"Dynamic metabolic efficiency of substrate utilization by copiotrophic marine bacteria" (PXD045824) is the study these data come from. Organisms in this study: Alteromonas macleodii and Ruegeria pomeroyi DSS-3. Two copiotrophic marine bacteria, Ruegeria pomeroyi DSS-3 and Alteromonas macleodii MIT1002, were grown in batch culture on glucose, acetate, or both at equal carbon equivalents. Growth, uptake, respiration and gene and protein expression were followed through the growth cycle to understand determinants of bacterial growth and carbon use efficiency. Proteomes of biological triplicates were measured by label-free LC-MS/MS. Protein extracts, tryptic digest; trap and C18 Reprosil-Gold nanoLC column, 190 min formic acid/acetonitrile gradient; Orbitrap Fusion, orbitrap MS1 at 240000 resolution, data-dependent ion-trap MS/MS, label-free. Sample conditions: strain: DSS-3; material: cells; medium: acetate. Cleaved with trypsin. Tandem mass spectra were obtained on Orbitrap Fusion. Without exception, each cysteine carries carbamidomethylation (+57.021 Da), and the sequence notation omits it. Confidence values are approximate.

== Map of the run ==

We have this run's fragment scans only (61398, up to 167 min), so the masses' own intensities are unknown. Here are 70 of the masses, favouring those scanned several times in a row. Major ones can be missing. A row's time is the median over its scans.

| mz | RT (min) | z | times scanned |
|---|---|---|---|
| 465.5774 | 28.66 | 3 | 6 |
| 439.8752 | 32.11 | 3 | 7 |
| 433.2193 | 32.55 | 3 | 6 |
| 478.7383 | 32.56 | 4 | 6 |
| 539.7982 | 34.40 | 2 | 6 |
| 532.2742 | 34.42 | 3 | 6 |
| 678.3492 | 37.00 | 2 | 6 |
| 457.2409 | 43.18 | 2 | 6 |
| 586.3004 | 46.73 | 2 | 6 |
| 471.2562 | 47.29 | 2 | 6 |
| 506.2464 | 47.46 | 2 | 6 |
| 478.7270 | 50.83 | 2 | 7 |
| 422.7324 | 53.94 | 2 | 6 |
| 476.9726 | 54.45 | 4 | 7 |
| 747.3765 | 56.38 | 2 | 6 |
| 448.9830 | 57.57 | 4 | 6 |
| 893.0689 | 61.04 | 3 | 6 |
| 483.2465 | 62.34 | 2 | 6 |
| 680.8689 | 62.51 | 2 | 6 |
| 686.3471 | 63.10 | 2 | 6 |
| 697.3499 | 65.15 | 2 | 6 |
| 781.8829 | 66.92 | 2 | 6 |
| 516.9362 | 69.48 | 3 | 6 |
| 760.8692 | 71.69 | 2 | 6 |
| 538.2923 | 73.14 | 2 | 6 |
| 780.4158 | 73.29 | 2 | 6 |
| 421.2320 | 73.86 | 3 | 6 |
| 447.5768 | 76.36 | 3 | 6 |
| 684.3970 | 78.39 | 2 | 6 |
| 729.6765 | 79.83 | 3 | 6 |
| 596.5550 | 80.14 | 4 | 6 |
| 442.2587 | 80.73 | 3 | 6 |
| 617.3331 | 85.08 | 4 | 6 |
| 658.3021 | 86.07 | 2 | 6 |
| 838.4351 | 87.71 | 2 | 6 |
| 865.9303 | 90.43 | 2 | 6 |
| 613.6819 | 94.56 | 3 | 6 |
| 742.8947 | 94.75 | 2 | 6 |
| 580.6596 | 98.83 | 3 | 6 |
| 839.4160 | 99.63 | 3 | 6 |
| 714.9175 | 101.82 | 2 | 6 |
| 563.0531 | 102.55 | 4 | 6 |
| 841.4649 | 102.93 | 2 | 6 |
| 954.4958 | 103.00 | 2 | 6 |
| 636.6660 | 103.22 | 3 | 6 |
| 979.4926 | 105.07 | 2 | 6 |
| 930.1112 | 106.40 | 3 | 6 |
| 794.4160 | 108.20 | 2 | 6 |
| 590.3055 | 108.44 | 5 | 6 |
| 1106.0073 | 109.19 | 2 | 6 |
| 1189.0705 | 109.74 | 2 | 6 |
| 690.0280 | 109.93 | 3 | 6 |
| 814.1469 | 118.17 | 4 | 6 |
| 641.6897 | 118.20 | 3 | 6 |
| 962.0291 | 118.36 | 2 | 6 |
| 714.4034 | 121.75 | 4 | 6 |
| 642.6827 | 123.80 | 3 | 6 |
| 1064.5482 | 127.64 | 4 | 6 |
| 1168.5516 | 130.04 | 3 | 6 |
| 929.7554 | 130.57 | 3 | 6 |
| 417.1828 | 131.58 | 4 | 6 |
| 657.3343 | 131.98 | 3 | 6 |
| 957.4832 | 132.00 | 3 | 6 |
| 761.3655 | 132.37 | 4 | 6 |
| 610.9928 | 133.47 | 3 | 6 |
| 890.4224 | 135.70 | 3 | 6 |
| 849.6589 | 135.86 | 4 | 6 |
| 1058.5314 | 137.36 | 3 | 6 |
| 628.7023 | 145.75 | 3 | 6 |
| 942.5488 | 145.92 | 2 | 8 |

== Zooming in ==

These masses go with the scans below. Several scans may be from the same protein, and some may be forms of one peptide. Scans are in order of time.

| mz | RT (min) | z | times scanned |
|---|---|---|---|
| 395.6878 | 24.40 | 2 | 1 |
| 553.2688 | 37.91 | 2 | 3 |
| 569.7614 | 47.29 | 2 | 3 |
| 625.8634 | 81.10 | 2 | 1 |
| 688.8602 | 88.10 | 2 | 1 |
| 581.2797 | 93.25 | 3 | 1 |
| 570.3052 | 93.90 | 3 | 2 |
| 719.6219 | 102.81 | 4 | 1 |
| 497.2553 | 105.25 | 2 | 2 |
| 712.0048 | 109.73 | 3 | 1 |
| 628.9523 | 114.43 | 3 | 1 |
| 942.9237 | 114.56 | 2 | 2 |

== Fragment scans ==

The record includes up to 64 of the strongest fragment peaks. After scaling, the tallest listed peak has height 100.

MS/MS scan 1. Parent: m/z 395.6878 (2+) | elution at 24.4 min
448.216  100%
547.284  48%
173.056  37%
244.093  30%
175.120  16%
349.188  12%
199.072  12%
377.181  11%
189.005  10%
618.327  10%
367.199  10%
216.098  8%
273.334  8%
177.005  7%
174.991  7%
Proposed sequence: ENVTDRG
Probability correct: 50%
Close rivals: other [50%]
Ion assignments:
y4: 448.216
y5: 547.284
b2: 244.093
a2: 216.098

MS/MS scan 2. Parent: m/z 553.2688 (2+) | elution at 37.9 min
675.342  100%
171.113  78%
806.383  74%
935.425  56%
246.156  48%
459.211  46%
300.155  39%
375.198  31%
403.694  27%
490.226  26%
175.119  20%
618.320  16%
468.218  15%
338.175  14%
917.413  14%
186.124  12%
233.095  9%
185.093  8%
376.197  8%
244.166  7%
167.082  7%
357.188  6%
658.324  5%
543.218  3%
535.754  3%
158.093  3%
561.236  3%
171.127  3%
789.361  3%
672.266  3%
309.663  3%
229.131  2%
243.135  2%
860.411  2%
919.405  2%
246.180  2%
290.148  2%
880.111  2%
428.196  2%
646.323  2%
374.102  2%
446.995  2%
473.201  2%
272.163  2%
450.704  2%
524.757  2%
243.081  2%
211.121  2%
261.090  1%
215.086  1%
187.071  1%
Proposed sequence: GIEMGKDEAR
Probability correct: 99%
Ion assignments:
y6: 675.342
b2: 171.113
y7: 806.383
y8: 935.425
y2: 246.156
y8-H2O++: 459.211
b3: 300.155
y3: 375.198
y7++: 403.694
y4: 490.226
y1: 175.119
y5: 618.320
y8++: 468.218
y6++: 338.175
y8-H2O: 917.413
internal GK: 186.124
internal EM-CO: 233.095
y3-H2O: 357.188
y1-NH3: 158.093
y7-NH3: 789.361
y5++: 309.663
y2-NH3: 229.131
internal IE: 243.135
y4-NH3: 473.201
a3: 272.163
y9++: 524.757
internal EM-H2O: 243.081
internal EM: 261.090

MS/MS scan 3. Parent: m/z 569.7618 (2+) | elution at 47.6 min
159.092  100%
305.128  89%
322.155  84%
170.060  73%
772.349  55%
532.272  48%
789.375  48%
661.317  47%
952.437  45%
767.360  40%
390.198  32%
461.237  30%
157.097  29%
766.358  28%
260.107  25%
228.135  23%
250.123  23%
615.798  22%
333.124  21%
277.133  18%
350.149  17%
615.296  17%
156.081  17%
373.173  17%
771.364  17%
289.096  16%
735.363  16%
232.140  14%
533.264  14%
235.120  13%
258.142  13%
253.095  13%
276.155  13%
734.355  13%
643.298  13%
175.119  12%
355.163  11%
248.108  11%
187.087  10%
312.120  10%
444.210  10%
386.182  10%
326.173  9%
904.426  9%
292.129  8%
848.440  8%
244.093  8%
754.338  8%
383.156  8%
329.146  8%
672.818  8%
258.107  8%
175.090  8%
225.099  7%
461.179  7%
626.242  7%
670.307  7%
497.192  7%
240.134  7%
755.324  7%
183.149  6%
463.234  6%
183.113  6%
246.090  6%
Proposed sequence: WYQEAANEK
Probability correct: 99%
Ion assignments:
immonium W: 159.092
a2: 322.155
y7-NH3: 772.349
y5: 532.272
y7: 789.375
y6: 661.317
y8: 952.437
y3: 390.198
y4: 461.237
b2: 350.149
y3-NH3: 373.173
y7-H2O: 771.364
y2-H2O: 258.142
y2: 276.155
y6-H2O: 643.298
y4-NH3: 444.210
y7-H2O++: 386.182
internal YQ: 292.129
internal NE: 244.093
internal QEA: 329.146
internal QE: 258.107
b3-NH3: 461.179

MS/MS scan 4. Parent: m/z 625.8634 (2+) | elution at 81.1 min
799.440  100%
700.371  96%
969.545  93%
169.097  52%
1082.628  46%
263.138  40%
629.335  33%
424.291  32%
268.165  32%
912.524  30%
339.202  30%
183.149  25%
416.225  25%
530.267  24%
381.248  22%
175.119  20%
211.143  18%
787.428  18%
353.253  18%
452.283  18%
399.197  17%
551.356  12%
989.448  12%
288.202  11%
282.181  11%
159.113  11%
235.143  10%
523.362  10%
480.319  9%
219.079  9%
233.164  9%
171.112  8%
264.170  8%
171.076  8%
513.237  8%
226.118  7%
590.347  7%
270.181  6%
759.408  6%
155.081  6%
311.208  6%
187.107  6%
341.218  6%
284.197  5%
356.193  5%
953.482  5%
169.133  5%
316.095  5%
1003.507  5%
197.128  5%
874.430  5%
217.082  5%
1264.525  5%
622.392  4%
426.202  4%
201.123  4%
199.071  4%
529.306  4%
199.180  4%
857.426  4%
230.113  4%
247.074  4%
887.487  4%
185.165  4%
Proposed sequence: APLGLVAVNPGSR
Probability correct: 99%
Ion assignments:
y8: 799.440
y7: 700.371
y10: 969.545
b2: 169.097
y11: 1082.628
y6: 629.335
a5: 424.291
internal PLG: 268.165
y9: 912.524
b4: 339.202
internal PL-CO: 183.149
y4: 416.225
y5: 530.267
internal PLGL: 381.248
y1: 175.119
internal PL: 211.143
b5: 452.283
y4-NH3: 399.197
b6: 551.356
b3: 282.181
a6: 523.362
internal PLGLV: 480.319
internal LG: 171.112
b3-H2O: 264.170
y5-NH3: 513.237
y12++: 590.347
internal GLV: 270.181
internal PG: 155.081
a4: 311.208
internal GLVA: 341.218
internal LGL: 284.197
b7: 622.392

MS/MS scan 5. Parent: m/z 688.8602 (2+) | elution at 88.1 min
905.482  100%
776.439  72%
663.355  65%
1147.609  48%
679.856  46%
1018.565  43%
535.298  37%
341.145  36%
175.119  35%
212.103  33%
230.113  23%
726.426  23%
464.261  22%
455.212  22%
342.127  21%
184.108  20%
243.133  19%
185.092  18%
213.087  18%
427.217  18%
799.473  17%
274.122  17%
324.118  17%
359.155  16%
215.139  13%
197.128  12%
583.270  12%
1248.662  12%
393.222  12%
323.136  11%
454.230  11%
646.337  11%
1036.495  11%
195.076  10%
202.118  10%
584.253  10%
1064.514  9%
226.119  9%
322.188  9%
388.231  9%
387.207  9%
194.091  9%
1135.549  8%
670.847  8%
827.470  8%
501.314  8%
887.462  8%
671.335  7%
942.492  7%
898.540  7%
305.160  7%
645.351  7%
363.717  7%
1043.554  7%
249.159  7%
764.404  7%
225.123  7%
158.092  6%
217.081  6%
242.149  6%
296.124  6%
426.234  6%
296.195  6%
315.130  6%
Proposed sequence: QTEIEIQAAAFR
Probability correct: 99%
Ion assignments:
y8: 905.482
y7: 776.439
y6: 663.355
y10: 1147.609
p-H2O++: 679.856
y9: 1018.565
y5: 535.298
b3-H2O: 341.145
y1: 175.119
b2-H2O: 212.103
b2: 230.113
y4: 464.261
b4-NH3: 455.212
b3-NH3: 342.127
internal EI: 243.133
b2-NH3: 213.087
b3: 359.155
internal EI-CO: 215.139
b5-H2O: 583.270
y11: 1248.662
y3: 393.222
b4-H2O: 454.230
a2: 202.118
b5-NH3: 584.253
y2: 322.188
y2-NH3: 305.160
internal EI-H2O: 225.123
y1-NH3: 158.092
internal IQ: 242.149

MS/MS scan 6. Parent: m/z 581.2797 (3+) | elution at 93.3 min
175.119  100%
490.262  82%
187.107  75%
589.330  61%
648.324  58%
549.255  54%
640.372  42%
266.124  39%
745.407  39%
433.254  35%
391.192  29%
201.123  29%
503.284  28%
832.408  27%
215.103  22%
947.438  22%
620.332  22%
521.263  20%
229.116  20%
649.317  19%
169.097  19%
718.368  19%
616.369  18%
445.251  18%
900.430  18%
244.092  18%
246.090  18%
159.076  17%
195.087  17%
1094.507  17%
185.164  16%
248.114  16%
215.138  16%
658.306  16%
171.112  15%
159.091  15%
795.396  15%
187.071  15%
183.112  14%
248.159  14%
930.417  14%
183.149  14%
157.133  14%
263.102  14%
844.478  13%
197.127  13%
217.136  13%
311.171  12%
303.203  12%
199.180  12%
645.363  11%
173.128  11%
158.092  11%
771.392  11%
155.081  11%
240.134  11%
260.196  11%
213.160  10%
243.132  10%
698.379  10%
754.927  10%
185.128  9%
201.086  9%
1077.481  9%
Proposed sequence: HGAPWVFDNEVVTDR
Probability correct: 99%
Ion assignments:
y1: 175.119
y4: 490.262
y5: 589.330
b6: 648.324
b5: 549.255
b3: 266.124
y3: 391.192
internal VT: 201.123
y7: 832.408
y8: 947.438
a6: 620.332
a5: 521.263
internal EV: 229.116
internal AP: 169.097
y6: 718.368
internal NE: 244.092
b2: 195.087
y9: 1094.507
b3-H2O: 248.114
immonium W: 159.091
b7: 795.396
internal VT-H2O: 183.112
y8-NH3: 930.417
internal FD: 263.102
internal VT-CO: 173.128
y1-NH3: 158.092
y9-NH3: 1077.481

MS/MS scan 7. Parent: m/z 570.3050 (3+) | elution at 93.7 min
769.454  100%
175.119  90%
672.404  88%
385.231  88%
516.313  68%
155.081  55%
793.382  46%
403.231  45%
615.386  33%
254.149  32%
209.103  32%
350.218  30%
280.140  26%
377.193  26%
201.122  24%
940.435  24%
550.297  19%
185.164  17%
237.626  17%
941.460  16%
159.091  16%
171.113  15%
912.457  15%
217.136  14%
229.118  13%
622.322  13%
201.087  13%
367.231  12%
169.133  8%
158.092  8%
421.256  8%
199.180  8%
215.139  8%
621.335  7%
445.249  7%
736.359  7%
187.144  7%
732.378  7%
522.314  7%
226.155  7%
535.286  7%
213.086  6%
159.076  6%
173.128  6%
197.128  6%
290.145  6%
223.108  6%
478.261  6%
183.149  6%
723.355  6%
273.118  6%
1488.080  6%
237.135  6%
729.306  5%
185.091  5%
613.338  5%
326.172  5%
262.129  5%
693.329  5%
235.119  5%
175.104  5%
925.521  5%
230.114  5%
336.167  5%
Proposed sequence: LVHAEADGFPGVIIDR
Probability correct: 99%
Ion assignments:
y7: 769.454
y1: 175.119
y6: 672.404
y7++: 385.231
y4: 516.313
internal PG: 155.081
b8: 793.382
y3: 403.231
y5: 615.386
internal PGV: 254.149
internal HA: 209.103
b3: 350.218
internal ID-CO: 201.122
b5: 550.297
a2: 185.164
internal ID: 229.118
internal AE: 201.087
internal PGVI: 367.231
y1-NH3: 158.092
b4: 421.256
b6: 621.335
b7: 736.359
y2: 290.145
y2-NH3: 273.118
internal VH: 237.135

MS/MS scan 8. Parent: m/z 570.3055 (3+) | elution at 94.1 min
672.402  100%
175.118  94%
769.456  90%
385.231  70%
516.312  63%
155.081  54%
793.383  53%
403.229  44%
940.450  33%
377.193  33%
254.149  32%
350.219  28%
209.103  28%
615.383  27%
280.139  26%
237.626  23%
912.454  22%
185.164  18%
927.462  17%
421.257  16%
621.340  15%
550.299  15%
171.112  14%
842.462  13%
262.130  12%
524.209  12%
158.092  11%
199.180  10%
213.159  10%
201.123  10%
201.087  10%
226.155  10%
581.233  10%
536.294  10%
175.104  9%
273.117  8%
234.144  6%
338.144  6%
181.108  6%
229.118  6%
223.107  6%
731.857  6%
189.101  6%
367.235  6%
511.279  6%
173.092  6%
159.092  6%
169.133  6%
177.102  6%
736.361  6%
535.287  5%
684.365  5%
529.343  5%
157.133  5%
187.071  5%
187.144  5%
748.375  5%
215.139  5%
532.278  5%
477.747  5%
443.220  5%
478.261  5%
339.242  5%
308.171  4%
The same precursor as scan 7 and at about the same time. Shared peaks include scan 7's b8, y1, y3, y4, y5, y6, y7 and y7++.
Proposed sequence: LVHAEADGFPGVIIDR
Probability correct: 99%
Ion assignments:
y6: 672.402
y1: 175.118
y7: 769.456
y7++: 385.231
y4: 516.312
internal PG: 155.081
b8: 793.383
y3: 403.229
b9: 940.450
internal PGV: 254.149
b3: 350.219
internal HA: 209.103
y5: 615.383
a9: 912.454
a2: 185.164
b4: 421.257
b6: 621.340
b5: 550.299
y1-NH3: 158.092
b2: 213.159
internal ID-CO: 201.123
internal AE: 201.087
y2-NH3: 273.117
internal HAE: 338.144
internal HA-CO: 181.108
internal ID: 229.118
internal PGVI: 367.235
internal AE-CO: 173.092
b7: 736.361
internal AD: 187.071
internal VHA: 308.171

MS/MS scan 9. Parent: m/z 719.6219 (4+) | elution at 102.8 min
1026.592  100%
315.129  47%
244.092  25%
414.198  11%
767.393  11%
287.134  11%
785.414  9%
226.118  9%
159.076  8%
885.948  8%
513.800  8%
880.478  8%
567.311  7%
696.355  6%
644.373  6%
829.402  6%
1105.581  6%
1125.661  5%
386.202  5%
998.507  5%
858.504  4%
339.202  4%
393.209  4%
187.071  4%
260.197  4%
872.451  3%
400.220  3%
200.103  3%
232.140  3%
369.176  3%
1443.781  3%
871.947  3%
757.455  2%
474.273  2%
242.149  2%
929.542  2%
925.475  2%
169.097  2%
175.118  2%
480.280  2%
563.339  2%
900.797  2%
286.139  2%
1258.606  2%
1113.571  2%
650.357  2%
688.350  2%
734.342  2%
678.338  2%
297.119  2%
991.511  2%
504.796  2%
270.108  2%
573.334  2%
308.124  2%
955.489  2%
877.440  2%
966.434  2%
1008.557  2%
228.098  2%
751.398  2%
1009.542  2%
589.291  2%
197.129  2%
Proposed sequence: SAQLIHTGFAGPDHPQLPQLAESGYLK
Probability correct: 99%
Ion assignments:
y7: 767.393
b3: 287.134
internal AGP: 226.118
b2: 159.076
b17++: 885.948
y8: 880.478
y5: 567.311
y6: 696.355
b16++: 829.402
y10: 1105.581
b19++: 998.507
internal PQL: 339.202
y2: 260.197
b4: 400.220
y13: 1443.781
y17++: 925.475
y4: 480.280
y21++: 1113.571
b6: 650.357
y6-H2O: 678.338
y9-NH3: 991.511
b3-NH3: 270.108
internal SGY: 308.124
b9: 955.489
b17-NH3++: 877.440
b7: 751.398
Likely co-fragmented peptide: DAGAVPATIAVIEGR/2 at m/z 720.40, with y1 175.118, b2 187.071, y2 232.140, b3 244.092, b4 315.129, b5 414.198, y5 573.334, y6 644.373, y7 757.455, y8 858.504, y9 929.542, y10 1026.592, y11 1125.661

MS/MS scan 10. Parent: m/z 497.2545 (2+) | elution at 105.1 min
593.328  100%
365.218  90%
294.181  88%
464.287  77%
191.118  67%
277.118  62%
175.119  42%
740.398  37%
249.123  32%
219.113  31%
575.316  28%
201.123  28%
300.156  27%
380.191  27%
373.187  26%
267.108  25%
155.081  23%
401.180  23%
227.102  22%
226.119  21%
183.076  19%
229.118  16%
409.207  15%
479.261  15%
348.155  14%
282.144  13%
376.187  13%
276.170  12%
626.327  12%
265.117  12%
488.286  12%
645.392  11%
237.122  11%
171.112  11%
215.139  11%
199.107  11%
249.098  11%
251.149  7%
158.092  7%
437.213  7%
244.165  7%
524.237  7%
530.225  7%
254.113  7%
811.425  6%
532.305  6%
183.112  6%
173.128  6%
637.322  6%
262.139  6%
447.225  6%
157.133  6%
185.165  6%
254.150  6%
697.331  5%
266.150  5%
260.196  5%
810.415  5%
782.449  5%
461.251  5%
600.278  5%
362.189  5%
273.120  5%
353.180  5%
Proposed sequence: (pyro)-QAAFEVAFK
Probability correct: 99%
Ion assignments:
y5: 593.328
y3: 365.218
y2: 294.181
y4: 464.287
internal AF-CO: 191.118
internal FE: 277.118
y6: 740.398
internal FE-CO: 249.123
internal AF: 219.113
y5-H2O: 575.316
internal EV-CO: 201.123
internal EVA: 300.156
a4: 373.187
a2: 155.081
b4: 401.180
a3: 226.119
b2: 183.076
internal EV: 229.118
internal AFE: 348.155
internal EVA-H2O: 282.144
internal FEV: 376.187
y2-H2O: 276.170
internal VA: 171.112
b5: 530.225
b3: 254.113
y7: 811.425
internal AFEV: 447.225
y6-NH3++: 362.189
Likely co-fragmented peptide: EHIVFPEIDFDK/3 at m/z 496.92, with y2 262.139, b2 267.108, b3 380.191, y3 409.207, b4 479.261, y4 524.237, b5 626.327, y5 637.322

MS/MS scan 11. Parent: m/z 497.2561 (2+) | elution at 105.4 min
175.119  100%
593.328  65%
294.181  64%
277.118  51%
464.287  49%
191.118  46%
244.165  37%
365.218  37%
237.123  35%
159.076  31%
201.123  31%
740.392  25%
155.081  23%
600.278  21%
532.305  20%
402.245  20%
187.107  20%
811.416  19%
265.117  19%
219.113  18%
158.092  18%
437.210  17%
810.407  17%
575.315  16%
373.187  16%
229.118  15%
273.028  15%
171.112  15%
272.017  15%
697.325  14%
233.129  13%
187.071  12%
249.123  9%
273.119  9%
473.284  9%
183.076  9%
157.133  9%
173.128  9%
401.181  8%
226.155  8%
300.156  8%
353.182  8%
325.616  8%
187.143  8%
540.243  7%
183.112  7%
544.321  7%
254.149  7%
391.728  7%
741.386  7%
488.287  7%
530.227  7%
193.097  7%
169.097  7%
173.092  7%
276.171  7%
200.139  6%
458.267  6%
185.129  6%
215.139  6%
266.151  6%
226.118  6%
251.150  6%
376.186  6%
The same precursor as scan 10 and at about the same time. Shared peaks include that scan's b2, b4, b5, y2, y3, y4, y5 and y6.
Proposed sequence: (pyro)-QAAFEVAFK
Probability correct: 99%
Ion assignments:
y5: 593.328
y2: 294.181
y4: 464.287
y3: 365.218
y6: 740.392
a2: 155.081
y5-H2O: 575.315
a4: 373.187
b2: 183.076
b4: 401.181
internal EVA: 300.156
b5: 530.227
y2-H2O: 276.171
a3: 226.118
internal FEV: 376.186

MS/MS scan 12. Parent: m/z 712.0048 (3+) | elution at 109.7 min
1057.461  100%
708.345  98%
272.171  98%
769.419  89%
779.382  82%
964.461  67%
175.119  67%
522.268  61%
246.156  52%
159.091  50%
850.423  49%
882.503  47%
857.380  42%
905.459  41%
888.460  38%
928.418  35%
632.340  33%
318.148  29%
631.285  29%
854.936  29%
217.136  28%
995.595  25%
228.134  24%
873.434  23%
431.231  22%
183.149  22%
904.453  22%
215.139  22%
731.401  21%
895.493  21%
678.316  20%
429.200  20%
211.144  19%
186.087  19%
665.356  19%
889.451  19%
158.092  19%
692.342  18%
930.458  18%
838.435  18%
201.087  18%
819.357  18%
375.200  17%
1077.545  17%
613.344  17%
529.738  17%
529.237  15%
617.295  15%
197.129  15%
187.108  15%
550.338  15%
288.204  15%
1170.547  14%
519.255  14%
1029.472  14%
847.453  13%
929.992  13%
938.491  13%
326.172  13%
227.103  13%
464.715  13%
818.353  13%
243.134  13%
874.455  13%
Proposed sequence: MLDRDPEAELNAAWFEAR
Probability correct: 99%
Ion assignments:
b9: 1057.461
y5: 708.345
y6: 779.382
y8: 964.461
y1: 175.119
y4: 522.268
y2: 246.156
immonium W: 159.091
y7: 850.423
b7: 857.380
b8: 928.418
b5: 631.285
a2: 217.136
internal LN: 228.134
internal EL-CO: 215.139
b12++: 678.316
b7++: 429.200
internal NA: 186.087
y1-NH3: 158.092
internal EA: 201.087
y3: 375.200
y9: 1077.545
b9++ isotope: 529.738
b9++: 529.237
b10: 1170.547
a9: 1029.472
internal PE: 227.103
b8++: 464.715
internal EL: 243.134

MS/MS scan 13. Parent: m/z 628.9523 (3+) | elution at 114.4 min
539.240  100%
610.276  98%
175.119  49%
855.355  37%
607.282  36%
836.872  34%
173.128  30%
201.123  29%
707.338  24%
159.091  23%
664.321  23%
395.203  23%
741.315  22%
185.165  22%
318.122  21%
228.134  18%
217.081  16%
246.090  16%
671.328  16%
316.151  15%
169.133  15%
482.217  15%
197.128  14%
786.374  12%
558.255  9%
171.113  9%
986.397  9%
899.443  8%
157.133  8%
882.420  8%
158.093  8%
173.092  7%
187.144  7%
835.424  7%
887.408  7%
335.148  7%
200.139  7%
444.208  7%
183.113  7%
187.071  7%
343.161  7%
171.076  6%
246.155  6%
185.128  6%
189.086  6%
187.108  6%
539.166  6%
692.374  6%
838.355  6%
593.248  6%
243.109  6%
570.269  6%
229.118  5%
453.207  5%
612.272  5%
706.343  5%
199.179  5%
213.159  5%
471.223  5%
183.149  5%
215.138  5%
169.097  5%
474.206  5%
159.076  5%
Proposed sequence: TDVQNIDLMNMAGFCR
Probability correct: 99%
Ion assignments:
y4: 539.240
y5: 610.276
y1: 175.119
y7: 855.355
internal ID-CO: 201.123
y6: 741.315
y2-NH3: 318.122
internal VQ: 228.134
b2: 217.081
internal MN: 246.090
b6: 671.328
b3: 316.151
y3: 482.217
b7: 786.374
b5: 558.255
y8: 986.397
b8: 899.443
b8-NH3: 882.420
y1-NH3: 158.093
y2: 335.148
internal VQ-CO: 200.139
b4: 444.208
internal DVQ: 343.161
a2: 189.086
y5-NH3: 593.248
internal QN: 243.109
internal ID: 229.118

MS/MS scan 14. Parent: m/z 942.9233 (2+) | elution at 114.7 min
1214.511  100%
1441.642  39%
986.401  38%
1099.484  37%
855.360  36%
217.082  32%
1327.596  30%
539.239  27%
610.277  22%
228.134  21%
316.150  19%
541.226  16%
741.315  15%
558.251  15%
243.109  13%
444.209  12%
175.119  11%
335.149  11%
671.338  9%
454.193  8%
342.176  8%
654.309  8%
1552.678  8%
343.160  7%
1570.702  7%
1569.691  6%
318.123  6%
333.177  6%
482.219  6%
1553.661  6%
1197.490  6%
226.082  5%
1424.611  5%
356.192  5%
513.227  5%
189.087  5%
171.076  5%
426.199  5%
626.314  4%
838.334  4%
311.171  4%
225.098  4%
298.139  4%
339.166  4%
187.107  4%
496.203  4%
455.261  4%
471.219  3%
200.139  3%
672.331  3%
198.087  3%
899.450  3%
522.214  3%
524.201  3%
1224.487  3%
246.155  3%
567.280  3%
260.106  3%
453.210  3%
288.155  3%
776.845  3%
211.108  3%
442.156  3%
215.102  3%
The same neutral mass as scan 13, in a different charge state and at about the same time. Recurring here: that scan's y1, y2, y3, y4, y5, y6, y7 and y8.
Proposed sequence: TDVQNIDLMNMAGFCR
Probability correct: 99%
Ion assignments:
y10: 1214.511
y12: 1441.642
y8: 986.401
y9: 1099.484
y7: 855.360
b2: 217.082
y11: 1327.596
y4: 539.239
y5: 610.277
internal VQ: 228.134
b3: 316.150
b5-NH3: 541.226
y6: 741.315
b5: 558.251
internal QN: 243.109
b4: 444.209
y1: 175.119
y2: 335.149
b6: 671.338
internal VQN: 342.176
b6-NH3: 654.309
y13-NH3: 1552.678
internal DVQ: 343.160
y13 isotope: 1570.702
y13: 1569.691
y2-NH3: 318.123
y3: 482.219
y10-NH3: 1197.490
y12-NH3: 1424.611
internal QNI: 356.192
a2: 189.087
b4-H2O: 426.199
y7-NH3: 838.334
b3-H2O: 298.139
internal DV-CO: 187.107
internal VQNI: 455.261
internal QNID: 471.219
internal VQ-CO: 200.139
b8: 899.450
y4-NH3: 522.214
internal MAG: 260.106
a3: 288.155
y13-NH3++: 776.845
internal DV: 215.102

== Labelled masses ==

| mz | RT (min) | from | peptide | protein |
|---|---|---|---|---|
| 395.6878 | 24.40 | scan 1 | ENVTDRG (only a guess) | a variant or close relative of SMc04008-like domain-containing protein (Q5LMG1), if the peptide is right |
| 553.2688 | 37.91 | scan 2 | GIEMGKDEAR | SMc04008-like domain-containing protein (Q5LMG1) |
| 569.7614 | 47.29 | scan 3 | WYQEAANEK | SMc04008-like domain-containing protein (Q5LMG1) |
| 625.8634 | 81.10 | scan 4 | APLGLVAVNPGSR | PUA domain-containing protein (Q5LQH0) |
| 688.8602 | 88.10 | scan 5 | QTEIEIQAAAFR | SMc04008-like domain-containing protein (Q5LMG1) |
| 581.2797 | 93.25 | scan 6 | HGAPWVFDNEVVTDR | PUA domain-containing protein (Q5LQH0) |
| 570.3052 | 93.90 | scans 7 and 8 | LVHAEADGFPGVIIDR | PUA domain-containing protein (Q5LQH0) |
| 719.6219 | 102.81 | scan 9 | SAQLIHTGFAGPDHPQLPQLAESGYLK | PUA domain-containing protein (Q5LQH0) |
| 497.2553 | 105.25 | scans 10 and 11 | (pyro)-QAAFEVAFK | SMc04008-like domain-containing protein (Q5LMG1) |
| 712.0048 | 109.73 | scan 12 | MLDRDPEAELNAAWFEAR | PUA domain-containing protein (Q5LQH0) |
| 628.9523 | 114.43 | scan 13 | TDVQNIDLMNMAGFCR | SMc04008-like domain-containing protein (Q5LMG1) |
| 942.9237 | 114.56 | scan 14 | TDVQNIDLMNMAGFCR | SMc04008-like domain-containing protein (Q5LMG1) |

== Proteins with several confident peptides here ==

- Scans 2, 3, 5, 10, 11, 13 and 14: 5 peptides of SMc04008-like domain-containing protein (SPO3602, Q5LMG1). These scans cover residues 4-15, 26-41, 47-65 and 89-97 of its 104 residues. Scan 1 may belong here too.
- Scans 4, 6, 7, 8, 9 and 12: 5 peptides of PUA domain-containing protein (SPO2520, Q5LQH0). These scans cover residues 26-40, 59-71, 76-93, 112-127 and 371-397 of its 403 residues.